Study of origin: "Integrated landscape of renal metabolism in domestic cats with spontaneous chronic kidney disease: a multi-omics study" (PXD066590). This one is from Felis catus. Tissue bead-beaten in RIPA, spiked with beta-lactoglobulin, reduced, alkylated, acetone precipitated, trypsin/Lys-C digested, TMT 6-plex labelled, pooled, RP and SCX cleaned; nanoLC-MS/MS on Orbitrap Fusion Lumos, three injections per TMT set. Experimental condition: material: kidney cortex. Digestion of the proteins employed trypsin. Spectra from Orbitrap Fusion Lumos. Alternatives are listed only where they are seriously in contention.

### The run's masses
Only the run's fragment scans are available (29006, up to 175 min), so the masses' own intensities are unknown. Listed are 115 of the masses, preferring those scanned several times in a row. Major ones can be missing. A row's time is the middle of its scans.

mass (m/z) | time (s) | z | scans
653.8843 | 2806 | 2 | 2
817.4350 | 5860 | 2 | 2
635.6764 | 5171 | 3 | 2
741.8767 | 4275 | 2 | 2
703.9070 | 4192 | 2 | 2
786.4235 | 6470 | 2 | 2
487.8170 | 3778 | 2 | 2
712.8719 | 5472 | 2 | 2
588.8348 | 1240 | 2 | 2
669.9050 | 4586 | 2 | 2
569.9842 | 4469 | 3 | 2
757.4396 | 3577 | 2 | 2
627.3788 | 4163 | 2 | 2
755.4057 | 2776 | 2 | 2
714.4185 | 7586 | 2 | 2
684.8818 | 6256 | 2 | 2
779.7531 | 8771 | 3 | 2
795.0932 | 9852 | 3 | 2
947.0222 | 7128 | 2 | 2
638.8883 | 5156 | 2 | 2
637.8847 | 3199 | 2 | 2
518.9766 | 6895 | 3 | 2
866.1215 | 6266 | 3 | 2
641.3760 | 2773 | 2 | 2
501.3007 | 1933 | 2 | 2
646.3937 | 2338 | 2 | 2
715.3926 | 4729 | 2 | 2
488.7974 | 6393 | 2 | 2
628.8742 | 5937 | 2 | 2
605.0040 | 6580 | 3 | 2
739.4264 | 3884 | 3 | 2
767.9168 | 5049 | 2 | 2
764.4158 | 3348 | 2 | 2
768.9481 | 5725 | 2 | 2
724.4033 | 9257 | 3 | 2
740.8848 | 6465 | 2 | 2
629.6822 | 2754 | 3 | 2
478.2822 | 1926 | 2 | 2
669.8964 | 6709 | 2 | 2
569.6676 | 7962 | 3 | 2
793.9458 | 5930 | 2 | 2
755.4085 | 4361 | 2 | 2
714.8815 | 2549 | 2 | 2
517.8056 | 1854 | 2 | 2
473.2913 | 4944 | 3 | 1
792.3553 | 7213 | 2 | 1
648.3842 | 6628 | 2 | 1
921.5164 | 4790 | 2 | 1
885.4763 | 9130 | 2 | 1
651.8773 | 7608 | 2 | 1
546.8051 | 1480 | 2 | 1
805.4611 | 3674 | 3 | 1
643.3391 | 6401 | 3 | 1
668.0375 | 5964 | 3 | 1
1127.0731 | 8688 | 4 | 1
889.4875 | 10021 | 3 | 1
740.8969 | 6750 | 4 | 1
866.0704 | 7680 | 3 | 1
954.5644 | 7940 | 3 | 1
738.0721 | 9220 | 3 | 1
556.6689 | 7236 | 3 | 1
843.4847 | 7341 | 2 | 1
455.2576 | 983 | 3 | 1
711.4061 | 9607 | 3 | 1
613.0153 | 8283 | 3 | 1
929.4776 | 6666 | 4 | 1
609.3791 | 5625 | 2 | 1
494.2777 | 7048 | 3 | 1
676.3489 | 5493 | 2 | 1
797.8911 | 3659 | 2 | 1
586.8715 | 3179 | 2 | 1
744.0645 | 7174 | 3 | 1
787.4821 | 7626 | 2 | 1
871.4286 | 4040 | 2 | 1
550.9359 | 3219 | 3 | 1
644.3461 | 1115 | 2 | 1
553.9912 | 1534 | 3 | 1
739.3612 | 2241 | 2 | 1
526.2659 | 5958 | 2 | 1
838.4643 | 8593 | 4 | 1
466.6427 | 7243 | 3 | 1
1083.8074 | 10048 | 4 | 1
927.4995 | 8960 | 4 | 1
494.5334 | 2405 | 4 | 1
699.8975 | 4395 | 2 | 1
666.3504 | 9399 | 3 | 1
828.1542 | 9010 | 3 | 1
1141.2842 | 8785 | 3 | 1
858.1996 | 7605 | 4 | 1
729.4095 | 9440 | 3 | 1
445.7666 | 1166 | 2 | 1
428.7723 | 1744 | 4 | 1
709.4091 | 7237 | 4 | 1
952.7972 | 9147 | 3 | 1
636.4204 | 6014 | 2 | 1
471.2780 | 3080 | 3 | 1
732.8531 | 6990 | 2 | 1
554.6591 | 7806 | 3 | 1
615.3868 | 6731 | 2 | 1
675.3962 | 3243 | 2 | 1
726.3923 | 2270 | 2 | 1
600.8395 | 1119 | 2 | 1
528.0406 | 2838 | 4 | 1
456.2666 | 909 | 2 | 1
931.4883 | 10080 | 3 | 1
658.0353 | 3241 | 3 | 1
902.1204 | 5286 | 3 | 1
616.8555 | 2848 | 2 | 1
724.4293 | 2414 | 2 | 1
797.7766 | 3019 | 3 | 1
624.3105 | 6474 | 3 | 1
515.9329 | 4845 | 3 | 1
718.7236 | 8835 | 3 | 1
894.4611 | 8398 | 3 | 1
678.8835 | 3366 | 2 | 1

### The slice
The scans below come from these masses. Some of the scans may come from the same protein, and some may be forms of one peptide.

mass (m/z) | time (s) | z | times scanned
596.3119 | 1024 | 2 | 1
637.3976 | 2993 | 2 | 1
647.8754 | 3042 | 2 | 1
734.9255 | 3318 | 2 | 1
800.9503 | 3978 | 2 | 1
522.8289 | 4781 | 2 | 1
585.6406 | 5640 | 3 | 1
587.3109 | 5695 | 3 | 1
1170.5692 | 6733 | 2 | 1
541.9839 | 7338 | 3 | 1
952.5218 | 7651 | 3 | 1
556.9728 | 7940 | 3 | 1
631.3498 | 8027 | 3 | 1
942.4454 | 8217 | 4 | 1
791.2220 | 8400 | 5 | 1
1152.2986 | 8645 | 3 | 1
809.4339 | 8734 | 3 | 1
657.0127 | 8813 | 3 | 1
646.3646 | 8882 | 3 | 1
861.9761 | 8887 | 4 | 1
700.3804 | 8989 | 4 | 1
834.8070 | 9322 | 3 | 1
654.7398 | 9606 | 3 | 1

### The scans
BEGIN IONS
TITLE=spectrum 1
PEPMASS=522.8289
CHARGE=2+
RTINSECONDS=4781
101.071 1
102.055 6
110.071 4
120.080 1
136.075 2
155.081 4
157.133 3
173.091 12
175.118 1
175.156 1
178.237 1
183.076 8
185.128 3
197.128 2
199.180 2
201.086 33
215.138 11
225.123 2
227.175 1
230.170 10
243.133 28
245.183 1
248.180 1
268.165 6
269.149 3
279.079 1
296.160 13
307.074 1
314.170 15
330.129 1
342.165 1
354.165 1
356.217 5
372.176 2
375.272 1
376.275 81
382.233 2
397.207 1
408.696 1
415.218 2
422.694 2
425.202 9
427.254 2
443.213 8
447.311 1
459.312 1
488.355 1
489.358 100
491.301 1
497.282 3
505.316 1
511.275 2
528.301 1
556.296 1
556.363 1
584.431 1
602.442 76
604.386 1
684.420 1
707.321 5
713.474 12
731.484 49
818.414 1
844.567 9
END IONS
Proposed peptide: EALELLK(+229.16)
Match probability: 98%
Protein: phosphopyruvate hydratase (ENO1, A0ABI8AHC4)
Explained peaks:
- 489.358: y2
- 376.275: y1
- 602.442: y3
- 731.484: y4
- 201.086: b2
- 243.133: int(LE)
- 314.170: b3
- 296.160: b3-H2O
- 173.091: a2
- 713.474: y4-H2O
- 215.138: int(LE-CO)
- 230.170: tag ion
- 844.567: y5
- 425.202: b4-H2O
- 183.076: b2-H2O
- 443.213: b4
- 102.055: a1
- 356.217: int(LEL)
- 185.128: int(AL)
- 157.133: int(AL-CO)
- 427.254: int(ALEL)
- 415.218: a4
- 199.180: int(LL-CO)
- 225.123: int(LE-H2O)
- 528.301: a5
- 556.296: b5
- 227.175: int(LL)
- 584.431: y3-H2O

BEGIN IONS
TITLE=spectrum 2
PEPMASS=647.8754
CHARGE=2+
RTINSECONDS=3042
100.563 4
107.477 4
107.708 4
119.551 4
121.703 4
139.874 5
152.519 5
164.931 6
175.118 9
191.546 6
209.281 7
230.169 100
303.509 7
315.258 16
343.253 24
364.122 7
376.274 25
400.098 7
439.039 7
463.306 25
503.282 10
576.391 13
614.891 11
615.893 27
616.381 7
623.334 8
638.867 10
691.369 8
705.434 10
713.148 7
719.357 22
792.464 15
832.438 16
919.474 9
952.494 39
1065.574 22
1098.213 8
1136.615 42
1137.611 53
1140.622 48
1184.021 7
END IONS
Proposed peptide: (+229.16)-LC(+57.02)SEISK(+229.16)
Match probability: 99%
Protein: Aminoglycoside phosphotransferase domain-containing protein (ACAD10, A0ABI8ACX2)
Explained peaks:
- 230.169: tag ion
- 952.494: y6
- 463.306: y2
- 376.274: y1
- 343.253: b1
- 719.357: b4
- 832.438: b5
- 315.258: a1
- 792.464: y5
- 576.391: y3
- 638.867: prec-H2O 2+
- 705.434: y4
- 503.282: b2
- 919.474: b6

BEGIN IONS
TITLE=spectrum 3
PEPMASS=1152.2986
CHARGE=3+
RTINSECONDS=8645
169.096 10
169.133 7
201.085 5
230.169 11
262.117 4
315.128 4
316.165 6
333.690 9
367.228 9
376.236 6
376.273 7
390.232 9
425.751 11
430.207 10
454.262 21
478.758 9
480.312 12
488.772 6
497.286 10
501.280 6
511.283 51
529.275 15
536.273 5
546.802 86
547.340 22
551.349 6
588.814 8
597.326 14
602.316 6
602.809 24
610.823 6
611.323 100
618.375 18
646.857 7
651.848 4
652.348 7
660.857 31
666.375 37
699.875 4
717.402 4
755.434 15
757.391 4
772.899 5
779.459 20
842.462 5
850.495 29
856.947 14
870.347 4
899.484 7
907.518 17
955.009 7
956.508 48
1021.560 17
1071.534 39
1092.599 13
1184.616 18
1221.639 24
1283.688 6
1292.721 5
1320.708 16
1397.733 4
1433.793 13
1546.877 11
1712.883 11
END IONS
Proposed peptide: (+229.16)-HIADLAGNAEVILPVPAFNVIN(+0.98)GGSHAGNK(+229.16)
Match probability: 99%
Protein: phosphopyruvate hydratase (ENO1, A0ABI8AHC4)
Explained peaks:
- 611.323: b10 2+
- 546.802: b9 2+
- 511.283: b8 2+
- 956.508: y8
- 1071.534: y9
- 666.375: b4
- 660.857: b11 2+
- 850.495: b6
- 602.809: b10-NH3 2+
- 1221.639: b10
- 547.340: y3
- 454.262: b7 2+
- 779.459: b5
- 618.375: y4
- 1184.616: y10
- 1021.560: b8
- 907.518: b7
- 1320.708: b11
- 529.275: int(PAFNV)
- 755.434: y5
- 856.947: y15 2+
- 1433.793: b12
- 1092.599: b9
- 480.312: b2
- 425.751: b6 2+
- 1546.877: b13
- 1712.883: y15
- 230.169: tag ion
- 430.207: int(PAFN)
- 169.096: int(PA)
- 333.690: b4 2+
- 478.758: y8 2+
- 367.228: b1
- 390.232: b5 2+
- 376.273: y1
- 899.484: y7
- 652.348: b11-NH3 2+
- 955.009: y17 2+
- 316.165: int(PAF)
- 551.349: b3
- 602.316: b10-H2O 2+
- 1283.688: y11
- 536.273: y9 2+
- 201.085: int(AE)
- 772.899: y13 2+
- 842.462: y6
- 1397.733: y12
- 262.117: int(FN)
- 315.128: int(NAE)
- 651.848: b11-H2O 2+
- 717.402: b12 2+

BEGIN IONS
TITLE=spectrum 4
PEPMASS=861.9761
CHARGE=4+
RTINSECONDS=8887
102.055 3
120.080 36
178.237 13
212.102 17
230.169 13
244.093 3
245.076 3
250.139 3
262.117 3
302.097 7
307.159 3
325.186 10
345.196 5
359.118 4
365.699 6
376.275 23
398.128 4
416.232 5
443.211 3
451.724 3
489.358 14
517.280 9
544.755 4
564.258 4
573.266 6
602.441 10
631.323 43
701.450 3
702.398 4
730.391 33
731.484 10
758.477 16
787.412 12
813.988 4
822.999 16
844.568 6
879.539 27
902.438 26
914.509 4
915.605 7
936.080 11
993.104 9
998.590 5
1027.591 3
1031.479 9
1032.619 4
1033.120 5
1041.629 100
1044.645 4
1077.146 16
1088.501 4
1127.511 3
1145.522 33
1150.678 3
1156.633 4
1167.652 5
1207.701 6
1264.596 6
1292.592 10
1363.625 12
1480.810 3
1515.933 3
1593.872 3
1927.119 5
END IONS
Compared with scan 1, this peptide measures about 2400.23 Da heavier. The peaks in common include that scan's y1, y2, y3, y4 and y5.
Proposed peptide: (+229.16)-DATNVGDEGGFAPNILENK(+229.16)EALELLK(+229.16)
Match probability: 99%
Protein: phosphopyruvate hydratase (ENO1, A0ABI8AHC4)
Explained peaks:
- 1041.629: y14 2+
- 631.323: b4
- 120.080: immonium F
- 730.391: b5
- 1145.522: b10
- 879.539: y11 2+
- 902.438: b7
- 376.275: y1
- 212.102: int(PN)
- 822.999: y10 2+
- 758.477: y9 2+
- 1077.146: y15 2+
- 489.358: y2
- 230.169: tag ion
- 1363.625: b12
- 787.412: b6
- 936.080: y12 2+
- 731.484: y4
- 602.441: y3
- 1292.592: b11
- 325.186: int(PNI)
- 1031.479: b8
- 517.280: b3
- 993.104: y13 2+
- 915.605: y6
- 302.097: int(GDE)
- 844.568: y5
- 1264.596: a11
- 1207.701: y18 2+
- 1033.120: y14-NH3 2+
- 345.196: b1
- 416.232: b2
- 702.398: a5
- 1088.501: b9
- 813.988: y10-H2O 2+
- 1044.645: y7
- 359.118: int(GDEG)
- 1032.619: y14-H2O 2+
- 102.055: immonium E
- 262.117: int(GGF)
- 245.076: int(DE)
- 1127.511: b10-H2O
- 1515.933: y9
- 1150.678: y16 2+
- 443.211: int(EALE)
- 701.450: y8 2+
- 244.093: int(EN)

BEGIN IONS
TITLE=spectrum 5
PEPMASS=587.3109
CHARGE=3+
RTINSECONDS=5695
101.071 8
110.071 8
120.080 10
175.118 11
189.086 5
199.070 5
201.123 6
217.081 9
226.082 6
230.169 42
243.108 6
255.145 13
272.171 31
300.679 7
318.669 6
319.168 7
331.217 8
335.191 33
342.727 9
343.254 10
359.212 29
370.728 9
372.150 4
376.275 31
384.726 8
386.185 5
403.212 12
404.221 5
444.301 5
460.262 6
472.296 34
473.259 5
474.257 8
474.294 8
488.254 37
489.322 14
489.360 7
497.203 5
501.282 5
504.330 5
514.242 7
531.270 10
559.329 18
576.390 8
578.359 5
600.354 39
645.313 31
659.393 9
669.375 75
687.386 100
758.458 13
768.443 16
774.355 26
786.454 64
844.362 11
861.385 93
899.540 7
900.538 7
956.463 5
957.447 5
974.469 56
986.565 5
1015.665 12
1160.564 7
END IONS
Proposed peptide: (+229.16)-EIQSVLSENQMPR
Match probability: 99%
Protein: Cytochrome P450 family 24 subfamily A member 1 (CYP24A1, A0ABI7WHY5)
Explained peaks:
- 687.386: b4
- 861.385: y7
- 669.375: b4-H2O
- 786.454: b5
- 974.469: y8
- 230.169: tag ion
- 600.354: b3
- 472.296: b2
- 645.313: y5
- 272.171: y2
- 359.212: b1
- 774.355: y6
- 768.443: b5-H2O
- 255.145: y2-NH3
- 758.458: a5
- 403.212: y3
- 175.118: y1
- 844.362: y7-NH3
- 531.270: y4
- 217.081: int(SE)
- 659.393: a4
- 101.071: immonium Q
- 331.217: a1
- 1160.564: y10
- 900.538: b6 isotope
- 899.540: b6
- 514.242: y4-NH3
- 201.123: int(LS)
- 243.108: int(NQ)
- 386.185: y3-NH3
- 956.463: y8-H2O
- 189.086: int(SE-CO)
- 957.447: y8-NH3
- 199.070: int(SE-H2O)
- 986.565: b7
- 444.301: a2
- 372.150: int(ENQ)

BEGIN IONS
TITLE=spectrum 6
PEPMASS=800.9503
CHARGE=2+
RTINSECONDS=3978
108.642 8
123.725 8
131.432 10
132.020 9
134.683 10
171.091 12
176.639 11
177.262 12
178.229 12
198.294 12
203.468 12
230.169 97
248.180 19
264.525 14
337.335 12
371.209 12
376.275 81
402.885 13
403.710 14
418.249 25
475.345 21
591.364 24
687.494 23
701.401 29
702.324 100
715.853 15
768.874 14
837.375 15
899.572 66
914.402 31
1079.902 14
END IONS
Proposed peptide: (+229.16)-DNAGDPDLVVK(+229.16)
Match probability: 90%
Protein: Acetyl-coenzyme A synthetase (ACSS1, A0ABI7VY41)
Explained peaks:
- 702.324: b5
- 230.169: tag ion
- 376.275: y1
- 899.572: y6
- 914.402: b7
- 687.494: y4
- 475.345: y2

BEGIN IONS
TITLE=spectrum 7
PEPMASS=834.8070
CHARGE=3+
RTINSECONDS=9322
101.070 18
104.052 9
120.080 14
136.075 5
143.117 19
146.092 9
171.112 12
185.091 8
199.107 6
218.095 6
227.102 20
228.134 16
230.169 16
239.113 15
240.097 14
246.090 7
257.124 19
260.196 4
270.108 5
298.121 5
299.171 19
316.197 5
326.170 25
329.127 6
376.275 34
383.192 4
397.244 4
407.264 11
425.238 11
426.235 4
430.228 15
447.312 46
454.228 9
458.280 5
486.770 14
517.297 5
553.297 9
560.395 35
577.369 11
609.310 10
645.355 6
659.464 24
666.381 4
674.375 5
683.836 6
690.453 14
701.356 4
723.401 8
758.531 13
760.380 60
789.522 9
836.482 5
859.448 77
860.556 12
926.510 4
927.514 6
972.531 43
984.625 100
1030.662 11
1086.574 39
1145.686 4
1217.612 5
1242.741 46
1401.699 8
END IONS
Proposed peptide: (+229.16)-TWGADVINMTTVPEVVLAK(+229.16)
Match probability: 99%
Protein: S-methyl-5'-thioadenosine phosphorylase (MTAP, A0ABI7Y5Y3)
Explained peaks:
- 984.625: y7
- 859.448: b6
- 760.380: b5
- 447.312: y2
- 972.531: b7
- 1086.574: b8
- 560.395: y3
- 376.275: y1
- 326.170: int(VPE)
- 659.464: y4
- 227.102: int(PE)
- 230.169: tag ion
- 228.134: int(IN)
- 758.531: y5
- 425.238: int(VPEV)
- 104.052: immonium M
- 1401.699: b11-H2O
- 246.090: int(NM)
- 199.107: int(PE-CO)
- 218.095: int(NM-CO)
- 645.355: b4
- 1217.612: b9
- 517.297: b2

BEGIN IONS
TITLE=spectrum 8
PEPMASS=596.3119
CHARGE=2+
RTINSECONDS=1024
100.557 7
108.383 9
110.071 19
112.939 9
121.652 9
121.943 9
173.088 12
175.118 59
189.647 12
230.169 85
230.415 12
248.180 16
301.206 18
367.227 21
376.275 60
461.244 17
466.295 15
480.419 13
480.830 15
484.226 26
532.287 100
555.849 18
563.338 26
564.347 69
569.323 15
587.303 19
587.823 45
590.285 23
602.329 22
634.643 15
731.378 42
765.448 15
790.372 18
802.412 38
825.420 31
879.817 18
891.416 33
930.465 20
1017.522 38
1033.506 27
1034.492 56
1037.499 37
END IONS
Proposed peptide: (+229.16)-ATAEEAQSR
Match probability: 99%
Protein: Dehydrogenase/reductase 1 (DHRS1, A0ABI8A5J3)
Explained peaks:
- 230.169: tag ion
- 175.118: y1
- 731.378: b5
- 1017.522: b8
- 802.412: b6
- 891.416: y8
- 590.285: y5
- 602.329: b4
- 930.465: b7
- 587.303: prec-H2O 2+
- 301.206: b1
- 790.372: y7
- 461.244: y4

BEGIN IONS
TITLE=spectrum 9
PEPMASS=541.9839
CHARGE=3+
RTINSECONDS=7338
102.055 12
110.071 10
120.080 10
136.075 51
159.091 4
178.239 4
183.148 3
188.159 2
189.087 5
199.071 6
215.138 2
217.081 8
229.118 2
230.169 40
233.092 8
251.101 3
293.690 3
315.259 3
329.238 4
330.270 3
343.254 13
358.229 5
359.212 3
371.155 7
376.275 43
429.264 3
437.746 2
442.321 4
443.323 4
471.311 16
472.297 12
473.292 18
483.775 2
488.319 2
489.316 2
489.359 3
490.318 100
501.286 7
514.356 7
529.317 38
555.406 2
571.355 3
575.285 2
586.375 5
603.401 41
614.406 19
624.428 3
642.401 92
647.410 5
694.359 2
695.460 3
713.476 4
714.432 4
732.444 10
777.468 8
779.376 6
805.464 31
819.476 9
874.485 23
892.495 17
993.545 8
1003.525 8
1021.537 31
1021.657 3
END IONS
Proposed peptide: (+229.16)-IEGLYSELNK(+229.16)
Match probability: 99%
Protein: Cytochrome P450 family 24 subfamily A member 1 (CYP24A1, A0ABI7WHY5)
Explained peaks:
- 490.318: y2
- 642.401: b4
- 136.075: immonium Y
- 376.275: y1
- 603.401: y3
- 230.169: tag ion
- 529.317: b3
- 1021.537: b7
- 805.464: b5
- 874.485: b6-H2O
- 614.406: a4
- 473.292: y2-NH3
- 892.495: b6
- 343.254: b1
- 472.297: b2
- 102.055: immonium E
- 732.444: y4
- 819.476: y5
- 777.468: a5
- 1003.525: b7-H2O
- 217.081: int(SE)
- 993.545: a7
- 233.092: int(YS-H2O)
- 199.071: int(SE-H2O)
- 586.375: y3-NH3
- 189.087: int(SE-CO)
- 714.432: y4-H2O
- 315.259: a1
- 293.690: y3-NH3 2+
- 251.101: int(YS)

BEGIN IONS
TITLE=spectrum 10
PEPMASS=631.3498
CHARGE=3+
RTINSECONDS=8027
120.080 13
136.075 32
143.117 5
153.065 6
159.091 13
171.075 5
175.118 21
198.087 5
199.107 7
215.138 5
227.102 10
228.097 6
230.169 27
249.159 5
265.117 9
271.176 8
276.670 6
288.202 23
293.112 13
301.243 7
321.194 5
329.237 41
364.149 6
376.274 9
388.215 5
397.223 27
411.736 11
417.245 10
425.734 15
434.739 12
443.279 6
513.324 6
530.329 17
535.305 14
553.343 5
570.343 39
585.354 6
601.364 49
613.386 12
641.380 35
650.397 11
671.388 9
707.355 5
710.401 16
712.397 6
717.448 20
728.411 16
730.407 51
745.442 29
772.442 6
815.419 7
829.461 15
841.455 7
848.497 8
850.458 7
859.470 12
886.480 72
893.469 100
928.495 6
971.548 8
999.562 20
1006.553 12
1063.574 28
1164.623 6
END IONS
Proposed peptide: (+229.16)-VPSGASTGIYEALELR
Match probability: 99%
Protein: phosphopyruvate hydratase (ENO1, A0ABI8AHC4)
Explained peaks:
- 893.469: y7
- 886.480: b8
- 730.407: y6
- 601.364: y5
- 329.237: b1
- 570.343: b4
- 641.380: b5
- 136.075: immonium Y
- 1063.574: y9
- 230.169: tag ion
- 288.202: y2
- 175.118: y1
- 999.562: b9
- 530.329: y4
- 710.401: b6-H2O
- 728.411: b6
- 829.461: b7
- 293.112: int(YE)
- 613.386: a5
- 1006.553: y8
- 417.245: y3
- 265.117: int(YE-CO)
- 271.176: y2-NH3
- 301.243: a1
- 712.397: y6-H2O
- 513.324: b3
- 1164.623: y10
- 364.149: int(YEA)

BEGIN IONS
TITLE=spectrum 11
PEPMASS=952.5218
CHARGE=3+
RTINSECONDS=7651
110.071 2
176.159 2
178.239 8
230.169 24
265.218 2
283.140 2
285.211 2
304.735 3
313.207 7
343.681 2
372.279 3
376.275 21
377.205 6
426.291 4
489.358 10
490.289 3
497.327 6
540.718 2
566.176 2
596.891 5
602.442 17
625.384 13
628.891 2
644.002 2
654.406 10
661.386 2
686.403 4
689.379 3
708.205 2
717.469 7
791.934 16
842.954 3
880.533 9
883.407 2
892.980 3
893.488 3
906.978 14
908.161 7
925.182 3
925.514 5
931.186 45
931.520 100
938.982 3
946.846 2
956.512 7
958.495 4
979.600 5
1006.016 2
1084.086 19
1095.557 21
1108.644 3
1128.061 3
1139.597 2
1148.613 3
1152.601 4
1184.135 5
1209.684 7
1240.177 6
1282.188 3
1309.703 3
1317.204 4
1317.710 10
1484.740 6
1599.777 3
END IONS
Proposed peptide: (+229.16)-M(+15.99)LAQPLK(+229.16)DC(+57.02)DTEVYDIIK(+229.16)
Match probability: 99%
Protein: Serine hydroxymethyltransferase (SHMT1, A0ABI7XTY9)
Explained peaks:
- 931.520: prec-CH4SO 3+ isotope
- 931.186: prec-CH4SO 3+
- 230.169: tag ion
- 376.275: y1
- 1084.086: y14 2+
- 602.442: y3
- 625.384: b4-CH4SO
- 489.358: y2
- 880.533: y5
- 1209.684: y8
- 717.469: y4
- 1484.740: y10
- 377.205: b1
- 1240.177: y17 2+
- 497.327: b3-CH4SO
- 979.600: y6
- 686.403: b8 2+
- 426.291: b2-CH4SO
- 1599.777: y11
- 689.379: b4
- 490.289: b2
- 938.982: b12 2+
- 1108.644: y7
- 628.891: b7 2+
- 1139.597: y15-NH3 2+
- 946.846: prec-NH3 3+
- 661.386: a4

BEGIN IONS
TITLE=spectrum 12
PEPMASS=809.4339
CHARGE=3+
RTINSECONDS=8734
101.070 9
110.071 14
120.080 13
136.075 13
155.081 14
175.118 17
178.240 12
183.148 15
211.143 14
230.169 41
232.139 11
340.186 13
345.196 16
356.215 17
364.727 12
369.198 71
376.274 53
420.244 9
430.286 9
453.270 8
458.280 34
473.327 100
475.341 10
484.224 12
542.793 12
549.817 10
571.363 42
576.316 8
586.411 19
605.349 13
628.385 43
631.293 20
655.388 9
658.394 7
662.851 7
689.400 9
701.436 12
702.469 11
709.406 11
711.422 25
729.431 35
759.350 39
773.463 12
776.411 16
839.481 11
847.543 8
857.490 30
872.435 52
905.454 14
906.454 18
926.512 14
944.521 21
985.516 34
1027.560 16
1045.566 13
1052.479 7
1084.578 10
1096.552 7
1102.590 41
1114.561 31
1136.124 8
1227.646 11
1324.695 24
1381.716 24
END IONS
Proposed peptide: (+229.16)-DLLGTQSTGPLELLQFDHGR
Match probability: 99%
Protein: Aminoglycoside phosphotransferase domain-containing protein (ACAD10, A0ABI8ACX2)
Explained peaks:
- 369.198: y3
- 872.435: y7
- 628.385: b4
- 571.363: b3
- 1102.590: b9
- 230.169: tag ion
- 759.350: y6
- 729.431: b5
- 458.280: b2
- 985.516: y8
- 1114.561: y9
- 857.490: b6
- 711.422: b5-H2O
- 1324.695: y11
- 1381.716: y12
- 944.521: b7
- 631.293: y5
- 175.118: y1
- 356.215: int(LEL)
- 345.196: b1
- 1027.560: b8-H2O
- 183.148: int(PL-CO)
- 110.071: immonium H
- 155.081: int(GP)
- 926.512: b7-H2O
- 211.143: int(PL)
- 340.186: int(PLE)
- 120.080: immonium F
- 1045.566: b8
- 484.224: y4
- 701.436: a5
- 1227.646: y10
- 232.139: y2
- 839.481: b6-H2O
- 1084.578: b9-H2O
- 101.070: immonium Q
- 430.286: a2
- 453.270: int(PLEL)
- 662.851: y11 2+
- 1096.552: y9-H2O

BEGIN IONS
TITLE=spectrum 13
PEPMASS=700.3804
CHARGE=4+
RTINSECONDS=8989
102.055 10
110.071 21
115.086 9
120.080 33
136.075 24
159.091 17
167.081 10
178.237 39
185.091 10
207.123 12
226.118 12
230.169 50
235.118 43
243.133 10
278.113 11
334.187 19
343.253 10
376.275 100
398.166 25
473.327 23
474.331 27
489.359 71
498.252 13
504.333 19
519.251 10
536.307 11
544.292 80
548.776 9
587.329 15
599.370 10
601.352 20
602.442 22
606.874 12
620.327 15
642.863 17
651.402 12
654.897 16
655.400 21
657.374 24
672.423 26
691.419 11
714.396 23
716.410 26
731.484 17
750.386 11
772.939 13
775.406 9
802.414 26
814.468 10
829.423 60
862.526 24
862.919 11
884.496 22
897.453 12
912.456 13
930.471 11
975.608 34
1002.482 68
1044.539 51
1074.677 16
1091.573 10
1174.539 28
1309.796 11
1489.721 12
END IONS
Proposed peptide: (+229.16)-AQDLGDTTTLEDPHVIMEILK(+229.16) picked at isotope +1
Match probability: 99%
Protein: Acetyl-coenzyme A synthetase (ACSS1, A0ABI7VY41)
Explained peaks:
- 376.275: y1
- 544.292: b3
- 489.359: y2
- 829.423: b6
- 230.169: tag ion
- 975.608: y6
- 862.526: y5
- 657.374: b4
- 714.396: b5
- 602.442: y3
- 110.071: immonium H
- 655.400: y9 2+ isotope
- 334.187: int(PHV)
- 731.484: y4
- 1074.677: y7
- 654.897: y9 2+
- 912.456: b7-H2O
- 1489.721: b12
- 930.471: b7
- 102.055: immonium E

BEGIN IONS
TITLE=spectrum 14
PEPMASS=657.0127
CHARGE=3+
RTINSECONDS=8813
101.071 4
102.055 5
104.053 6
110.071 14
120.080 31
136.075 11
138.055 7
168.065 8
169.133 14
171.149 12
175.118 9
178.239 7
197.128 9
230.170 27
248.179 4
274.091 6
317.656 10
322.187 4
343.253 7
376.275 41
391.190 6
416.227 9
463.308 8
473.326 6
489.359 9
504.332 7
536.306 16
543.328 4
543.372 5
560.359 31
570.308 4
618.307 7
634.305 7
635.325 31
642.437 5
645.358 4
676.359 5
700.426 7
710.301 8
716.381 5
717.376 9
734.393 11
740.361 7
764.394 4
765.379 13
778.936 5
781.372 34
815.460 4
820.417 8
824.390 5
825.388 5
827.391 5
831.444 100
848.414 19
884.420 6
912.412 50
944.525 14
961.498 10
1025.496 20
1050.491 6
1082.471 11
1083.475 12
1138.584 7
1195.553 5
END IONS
Proposed peptide: (+229.16)-M(+15.99)QEFMILPVGAANFR
Match probability: 99%
Protein: phosphopyruvate hydratase (ENO1, A0ABI8AHC4)
Explained peaks:
- 831.444: y8
- 912.412: b5
- 781.372: b4
- 120.080: immonium F
- 635.325: y6
- 230.170: tag ion
- 1025.496: b6
- 848.414: b5-CH4SO
- 169.133: int(PV-CO)
- 944.525: y9
- 734.393: y7
- 961.498: b6-CH4SO
- 717.376: b4-CH4SO
- 197.128: int(PV)
- 416.227: y8 2+
- 175.118: y1
- 1138.584: b7
- 634.305: b3
- 104.053: immonium M
- 884.420: a5
- 102.055: immonium E
- 322.187: y2
- 101.071: immonium Q
- 570.308: b3-CH4SO

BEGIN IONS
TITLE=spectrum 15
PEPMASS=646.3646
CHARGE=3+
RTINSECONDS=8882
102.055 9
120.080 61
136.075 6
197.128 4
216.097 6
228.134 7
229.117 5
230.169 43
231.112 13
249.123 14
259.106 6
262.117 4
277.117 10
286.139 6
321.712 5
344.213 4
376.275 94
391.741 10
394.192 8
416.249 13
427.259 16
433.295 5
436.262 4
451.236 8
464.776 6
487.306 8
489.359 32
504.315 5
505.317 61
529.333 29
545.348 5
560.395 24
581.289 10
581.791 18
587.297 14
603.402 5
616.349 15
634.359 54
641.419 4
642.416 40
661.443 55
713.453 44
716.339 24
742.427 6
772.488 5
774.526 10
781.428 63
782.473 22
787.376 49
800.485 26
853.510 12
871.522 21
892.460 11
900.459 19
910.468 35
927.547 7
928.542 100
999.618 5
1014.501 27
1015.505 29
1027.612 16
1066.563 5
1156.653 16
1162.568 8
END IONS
Proposed peptide: (+229.16)-NAGDEALN(+0.98)FITAIK(+229.16) picked at isotope +1
Match probability: 70%
Alternatives: (+229.16)-NAGDEALNFITAIK(+229.16) picked at isotope +2, probability 15%
Either deamidation, or the instrument picked a heavier isotope.
Protein: Cytochrome P450 family 24 subfamily A member 1 (CYP24A1, A0ABI7WHY5)
Explained peaks under the best match:
- 376.275: y1
- 120.080: immonium F
- 661.443: y4
- 787.376: b6
- 230.169: tag ion
- 489.359: y2
- 716.339: b5
- 560.395: y3
- 900.459: b7
- 587.297: b4
- 774.526: y5
- 102.055: immonium E
- 344.213: b1

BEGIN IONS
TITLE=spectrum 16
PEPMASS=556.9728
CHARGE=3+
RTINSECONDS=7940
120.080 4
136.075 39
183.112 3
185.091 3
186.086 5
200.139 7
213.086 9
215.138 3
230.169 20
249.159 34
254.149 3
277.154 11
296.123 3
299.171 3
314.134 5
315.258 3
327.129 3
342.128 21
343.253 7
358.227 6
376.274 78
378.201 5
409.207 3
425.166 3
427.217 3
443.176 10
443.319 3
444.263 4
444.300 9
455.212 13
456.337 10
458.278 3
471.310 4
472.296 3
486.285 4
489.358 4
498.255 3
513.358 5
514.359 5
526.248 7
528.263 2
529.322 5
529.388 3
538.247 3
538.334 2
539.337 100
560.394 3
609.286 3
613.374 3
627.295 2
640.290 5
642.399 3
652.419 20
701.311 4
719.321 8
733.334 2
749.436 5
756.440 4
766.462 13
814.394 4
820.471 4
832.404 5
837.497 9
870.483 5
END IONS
Proposed peptide: YITPDELANLYK(+229.16)
Match probability: 99%
Protein: phosphopyruvate hydratase (ENO1, A0ABI8AHC4)
Explained peaks:
- 539.337: y2
- 376.274: y1
- 136.075: immonium Y
- 249.159: a2
- 342.128: int(PDE)
- 652.419: y3
- 230.169: tag ion
- 455.212: int(PDEL)
- 766.462: y4
- 277.154: b2
- 443.176: int(TPDE)
- 213.086: int(PD)
- 837.497: y5
- 719.321: b6
- 526.248: int(PDELA)
- 314.134: int(TPD)
- 186.086: int(AN)
- 378.201: b3
- 832.404: b7
- 640.290: int(PDELAN)
- 749.436: y4-NH3
- 820.471: y5-NH3
- 701.311: b6-H2O
- 814.394: b7-H2O
- 427.217: int(ITPD)
- 185.091: int(PD-CO)
- 215.138: int(IT)
- 299.171: int(LAN)
- 296.123: int(TPD-H2O)

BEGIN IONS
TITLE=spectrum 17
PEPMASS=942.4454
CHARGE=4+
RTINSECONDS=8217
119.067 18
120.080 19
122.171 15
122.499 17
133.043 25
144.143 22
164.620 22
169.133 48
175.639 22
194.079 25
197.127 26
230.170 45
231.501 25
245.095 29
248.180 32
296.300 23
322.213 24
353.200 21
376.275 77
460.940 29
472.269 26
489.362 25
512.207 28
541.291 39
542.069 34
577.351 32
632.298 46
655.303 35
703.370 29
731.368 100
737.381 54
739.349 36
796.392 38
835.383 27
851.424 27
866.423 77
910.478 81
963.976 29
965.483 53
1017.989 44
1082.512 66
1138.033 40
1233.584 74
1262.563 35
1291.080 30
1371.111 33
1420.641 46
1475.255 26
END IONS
Proposed peptide: (+229.16)-GGQC(+57.02)VPVVC(+57.02)DSSQESEVQSLFEQVDREQQGR
Match probability: 90%
Protein: Dehydrogenase/reductase 1 (DHRS1, A0ABI8A5J3)
Explained peaks:
- 731.368: b5
- 1233.584: y21 2+
- 1082.512: y18 2+
- 169.133: int(VP-CO)
- 632.298: b4
- 1420.641: y24 2+
- 230.170: tag ion
- 1017.989: y17 2+
- 1138.033: y19-NH3 2+
- 796.392: y13 2+
- 1371.111: y23 2+
- 1291.080: y22 2+
- 703.370: a5
- 851.424: y14-H2O 2+
- 197.127: int(VP)
- 472.269: b3
- 133.043: immonium C(cam)
- 120.080: immonium F

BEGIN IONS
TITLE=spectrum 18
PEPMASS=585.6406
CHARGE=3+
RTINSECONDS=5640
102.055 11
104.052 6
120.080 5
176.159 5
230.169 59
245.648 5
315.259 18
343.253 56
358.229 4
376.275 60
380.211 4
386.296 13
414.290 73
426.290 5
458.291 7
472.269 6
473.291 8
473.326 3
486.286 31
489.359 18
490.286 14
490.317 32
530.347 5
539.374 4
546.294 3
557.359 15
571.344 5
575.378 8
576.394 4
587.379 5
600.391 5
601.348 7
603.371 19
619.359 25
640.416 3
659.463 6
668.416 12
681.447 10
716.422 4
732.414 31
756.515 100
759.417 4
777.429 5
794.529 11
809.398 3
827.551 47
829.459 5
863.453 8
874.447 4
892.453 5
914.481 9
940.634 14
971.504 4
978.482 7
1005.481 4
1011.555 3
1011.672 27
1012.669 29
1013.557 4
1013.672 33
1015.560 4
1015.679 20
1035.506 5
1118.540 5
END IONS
Proposed peptide: (+229.16)-LM(+15.99)IEMDGTENK(+229.16)
Match probability: 99%
Protein: phosphopyruvate hydratase (ENO1, A0ABI8AHC4)
Explained peaks:
- 376.275: y1
- 230.169: tag ion
- 343.253: b1
- 490.317: y2
- 732.414: b4
- 619.359: y3
- 603.371: b3
- 315.259: a1
- 490.286: b2
- 668.416: b4-CH4SO
- 102.055: immonium E
- 914.481: b6-CH4SO
- 473.291: y2-NH3
- 863.453: b5
- 575.378: a3
- 978.482: b6
- 601.348: y3-H2O
- 104.052: immonium M
- 892.453: y6
- 426.290: b2-CH4SO
- 1035.506: b7
- 1118.540: b8-H2O
- 777.429: y5
- 874.447: y6-H2O
- 1005.481: y7-H2O
- 539.374: b3-CH4SO
- 380.211: y5-H2O 2+
- 971.504: b7-CH4SO
- 759.417: y5-H2O

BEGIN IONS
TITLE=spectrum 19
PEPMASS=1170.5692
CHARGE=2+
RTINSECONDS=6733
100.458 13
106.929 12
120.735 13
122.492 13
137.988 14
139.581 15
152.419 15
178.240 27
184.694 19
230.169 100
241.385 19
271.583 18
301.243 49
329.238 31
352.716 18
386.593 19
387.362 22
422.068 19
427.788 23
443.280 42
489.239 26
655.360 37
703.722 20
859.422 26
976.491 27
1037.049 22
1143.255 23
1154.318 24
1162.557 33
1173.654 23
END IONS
Proposed peptide: (+229.16)-VNPDTGYINYDQLEENAR
Match probability: 90%
Protein: Serine hydroxymethyltransferase (SHMT1, A0ABI7XTY9)
Explained peaks:
- 230.169: tag ion
- 301.243: a1
- 443.280: b2
- 655.360: b4
- 329.238: b1
- 976.491: b7
- 859.422: y7
- 489.239: y4

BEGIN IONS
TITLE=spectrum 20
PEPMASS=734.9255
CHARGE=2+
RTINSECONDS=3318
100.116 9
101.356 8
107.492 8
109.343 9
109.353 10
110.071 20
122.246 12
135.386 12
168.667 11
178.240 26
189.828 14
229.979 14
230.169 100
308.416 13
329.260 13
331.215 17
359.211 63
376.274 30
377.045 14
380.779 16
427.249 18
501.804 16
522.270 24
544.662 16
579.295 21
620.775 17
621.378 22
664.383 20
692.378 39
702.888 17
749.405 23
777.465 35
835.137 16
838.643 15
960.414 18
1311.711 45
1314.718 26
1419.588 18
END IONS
Proposed peptide: (+229.16)-EYGIGVGSTK(+229.16)
Match probability: 99%
Protein: Eukaryotic translation initiation factor 2 alpha kinase 2 (EIF2AK2, A0ABI7XKG6)
Explained peaks:
- 230.169: tag ion
- 359.211: b1
- 692.378: b4
- 777.465: y6
- 376.274: y1
- 522.270: b2
- 749.405: b5
- 621.378: y4
- 579.295: b3
- 664.383: a4
- 331.215: a1

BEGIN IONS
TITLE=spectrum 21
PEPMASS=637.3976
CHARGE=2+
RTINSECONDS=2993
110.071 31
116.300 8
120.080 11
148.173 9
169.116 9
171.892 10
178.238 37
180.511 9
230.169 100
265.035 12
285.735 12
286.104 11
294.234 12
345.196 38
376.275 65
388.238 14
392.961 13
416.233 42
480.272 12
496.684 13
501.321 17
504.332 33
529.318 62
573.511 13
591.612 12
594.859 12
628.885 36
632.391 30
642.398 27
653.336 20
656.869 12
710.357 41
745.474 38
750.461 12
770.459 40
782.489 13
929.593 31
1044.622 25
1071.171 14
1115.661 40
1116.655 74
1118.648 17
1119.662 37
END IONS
Proposed peptide: (+229.16)-DALLQQK(+229.16)
Match probability: 99%
Protein: Rhodanese domain-containing protein (PDPR, A0ABI7W0Z3)
Explained peaks:
- 230.169: tag ion
- 376.275: y1
- 529.318: b3
- 416.233: b2
- 770.459: b5
- 345.196: b1
- 745.474: y4
- 628.885: prec-NH3 2+
- 504.332: y2
- 929.593: y6
- 632.391: y3
- 642.398: b4
- 501.321: a3
- 388.238: a2

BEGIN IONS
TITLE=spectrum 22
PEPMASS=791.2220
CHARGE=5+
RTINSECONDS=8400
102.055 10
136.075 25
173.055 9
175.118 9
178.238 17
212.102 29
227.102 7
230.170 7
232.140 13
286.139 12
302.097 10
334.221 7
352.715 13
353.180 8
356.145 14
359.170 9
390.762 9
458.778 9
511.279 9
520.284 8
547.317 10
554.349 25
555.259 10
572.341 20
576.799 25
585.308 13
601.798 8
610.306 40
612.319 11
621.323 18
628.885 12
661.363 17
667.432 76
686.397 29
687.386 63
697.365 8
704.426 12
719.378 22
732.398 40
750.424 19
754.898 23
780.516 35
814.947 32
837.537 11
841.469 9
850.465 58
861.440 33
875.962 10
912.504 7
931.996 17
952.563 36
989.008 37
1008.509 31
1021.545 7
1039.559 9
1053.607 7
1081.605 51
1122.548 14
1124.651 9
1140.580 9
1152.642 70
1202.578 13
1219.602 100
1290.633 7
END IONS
Proposed peptide: (+229.16)-K(+229.16)DVDVQIDQEAYLPEEIAGGVEIYN(+0.98)GDRK(+229.16)
Match probability: 95%
Protein: ATPase H+ transporting V1 subunit E1 (ATP6V1E1, A0ABI7Z0R8)
Explained peaks:
- 850.465: b11 2+
- 989.008: y16 2+
- 814.947: b10 2+
- 686.397: b8 2+
- 136.075: immonium Y
- 754.898: y12 2+
- 719.378: y11 2+
- 572.341: b6 2+
- 750.424: b9 2+
- 931.996: b12 2+
- 356.145: int(PEE)
- 1122.548: y28 3+
- 352.715: y4 2+
- 704.426: y4
- 286.139: int(GVE)
- 628.885: b7 2+
- 102.055: immonium E
- 875.962: y14 2+
- 458.778: b4 2+
- 697.365: y17 3+
- 230.170: tag ion

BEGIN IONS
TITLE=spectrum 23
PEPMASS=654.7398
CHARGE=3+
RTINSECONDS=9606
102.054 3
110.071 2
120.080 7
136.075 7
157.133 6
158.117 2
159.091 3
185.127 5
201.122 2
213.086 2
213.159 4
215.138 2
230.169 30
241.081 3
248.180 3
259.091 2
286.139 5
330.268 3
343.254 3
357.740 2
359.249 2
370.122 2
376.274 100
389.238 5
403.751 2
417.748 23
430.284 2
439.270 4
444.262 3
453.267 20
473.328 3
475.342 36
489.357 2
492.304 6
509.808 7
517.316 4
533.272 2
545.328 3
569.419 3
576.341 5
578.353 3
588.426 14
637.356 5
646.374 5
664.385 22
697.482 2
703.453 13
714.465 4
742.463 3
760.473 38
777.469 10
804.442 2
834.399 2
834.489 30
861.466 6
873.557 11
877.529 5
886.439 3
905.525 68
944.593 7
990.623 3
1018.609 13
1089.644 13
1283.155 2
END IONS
Proposed peptide: (+229.16)-LSSFIGAIAIGDLVK(+229.16)
Match probability: 99%
Protein: T-complex protein 1 subunit beta (CCT2, A0ABI7WXP9)
Explained peaks:
- 376.274: y1
- 905.525: b7
- 760.473: y5
- 475.342: y2
- 834.489: b6
- 230.169: tag ion
- 664.385: b4
- 588.426: y3
- 1089.644: b9
- 1018.609: b8
- 703.453: y4
- 873.557: y6
- 777.469: b5
- 944.593: y7
- 120.080: immonium F
- 157.133: int(AI-CO)
- 877.529: a7
- 185.127: int(AI)
- 646.374: b4-H2O
- 286.139: int(IGD)
- 517.316: b3
- 213.159: int(LV)
- 343.254: b1
- 742.463: y5-H2O
- 359.249: y1-NH3
- 430.284: b2

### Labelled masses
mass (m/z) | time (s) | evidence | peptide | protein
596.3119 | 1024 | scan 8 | (+229.16)-ATAEEAQSR | DHRS1
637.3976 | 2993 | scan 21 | (+229.16)-DALLQQK(+229.16) | PDPR
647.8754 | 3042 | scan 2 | (+229.16)-LC(+57.02)SEISK(+229.16) | ACAD10
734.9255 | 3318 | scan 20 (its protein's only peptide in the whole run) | (+229.16)-EYGIGVGSTK(+229.16) | EIF2AK2 (rests on one peptide)
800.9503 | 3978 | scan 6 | (+229.16)-DNAGDPDLVVK(+229.16) | ACSS1
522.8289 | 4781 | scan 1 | EALELLK(+229.16) | ENO1
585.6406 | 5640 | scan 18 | (+229.16)-LM(+15.99)IEMDGTENK(+229.16) | ENO1
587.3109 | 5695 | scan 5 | (+229.16)-EIQSVLSENQMPR | CYP24A1
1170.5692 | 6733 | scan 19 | (+229.16)-VNPDTGYINYDQLEENAR | SHMT1
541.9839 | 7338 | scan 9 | (+229.16)-IEGLYSELNK(+229.16) | CYP24A1
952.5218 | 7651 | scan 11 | (+229.16)-M(+15.99)LAQPLK(+229.16)DC(+57.02)DTEVYDIIK(+229.16) | SHMT1
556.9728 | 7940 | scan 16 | YITPDELANLYK(+229.16) | ENO1
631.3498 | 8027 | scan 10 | (+229.16)-VPSGASTGIYEALELR | ENO1
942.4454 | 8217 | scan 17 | (+229.16)-GGQC(+57.02)VPVVC(+57.02)DSSQESEVQSLFEQVDREQQGR | DHRS1
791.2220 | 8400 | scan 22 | (+229.16)-K(+229.16)DVDVQIDQEAYLPEEIAGGVEIYN(+0.98)GDRK(+229.16) | ATP6V1E1
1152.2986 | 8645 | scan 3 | (+229.16)-HIADLAGNAEVILPVPAFNVIN(+0.98)GGSHAGNK(+229.16) | ENO1
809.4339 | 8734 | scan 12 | (+229.16)-DLLGTQSTGPLELLQFDHGR | ACAD10
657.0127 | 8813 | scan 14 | (+229.16)-M(+15.99)QEFMILPVGAANFR | ENO1
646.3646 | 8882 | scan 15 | (+229.16)-NAGDEALN(+0.98)FITAIK(+229.16) picked at isotope +1 (uncertain) | CYP24A1
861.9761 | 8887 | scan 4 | (+229.16)-DATNVGDEGGFAPNILENK(+229.16)EALELLK(+229.16) | ENO1
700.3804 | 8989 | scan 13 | (+229.16)-AQDLGDTTTLEDPHVIMEILK(+229.16) picked at isotope +1 | ACSS1
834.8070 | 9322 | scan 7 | (+229.16)-TWGADVINMTTVPEVVLAK(+229.16) | MTAP
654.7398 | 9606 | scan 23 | (+229.16)-LSSFIGAIAIGDLVK(+229.16) | CCT2

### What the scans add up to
- Scans 1, 3, 4, 10, 14, 16 and 18: 7 peptides of phosphopyruvate hydratase (ENO1, A0ABI8AHC4). These scans cover residues 35-50, 93-103, 133-162, 165-179, 203-228 and 270-281 of its 438 residues.
- Scans 2 and 12: 2 peptides of Aminoglycoside phosphotransferase domain-containing protein (ACAD10, A0ABI8ACX2). These scans cover residues 108-114 and 276-295 of its 803 residues.
- Scans 5, 9 and 15: 3 peptides of Cytochrome P450 family 24 subfamily A member 1 (CYP24A1, A0ABI7WHY5). These scans cover residues 200-209, 230-243 and 355-367 of its 514 residues.
- Scans 6 and 13: 2 peptides of Acetyl-coenzyme A synthetase (ACSS1, A0ABI7VY41). These scans cover residues 663-673 and 719-739 of its 752 residues.
- Scans 8 and 17: 2 peptides of Dehydrogenase/reductase 1 (DHRS1, A0ABI8A5J3). These scans cover residues 46-85 of its 313 residues.
- Scans 11 and 19: 2 peptides of Serine hydroxymethyltransferase (SHMT1, A0ABI7XTY9). These scans cover residues 21-38 and 174-191 of its 445 residues.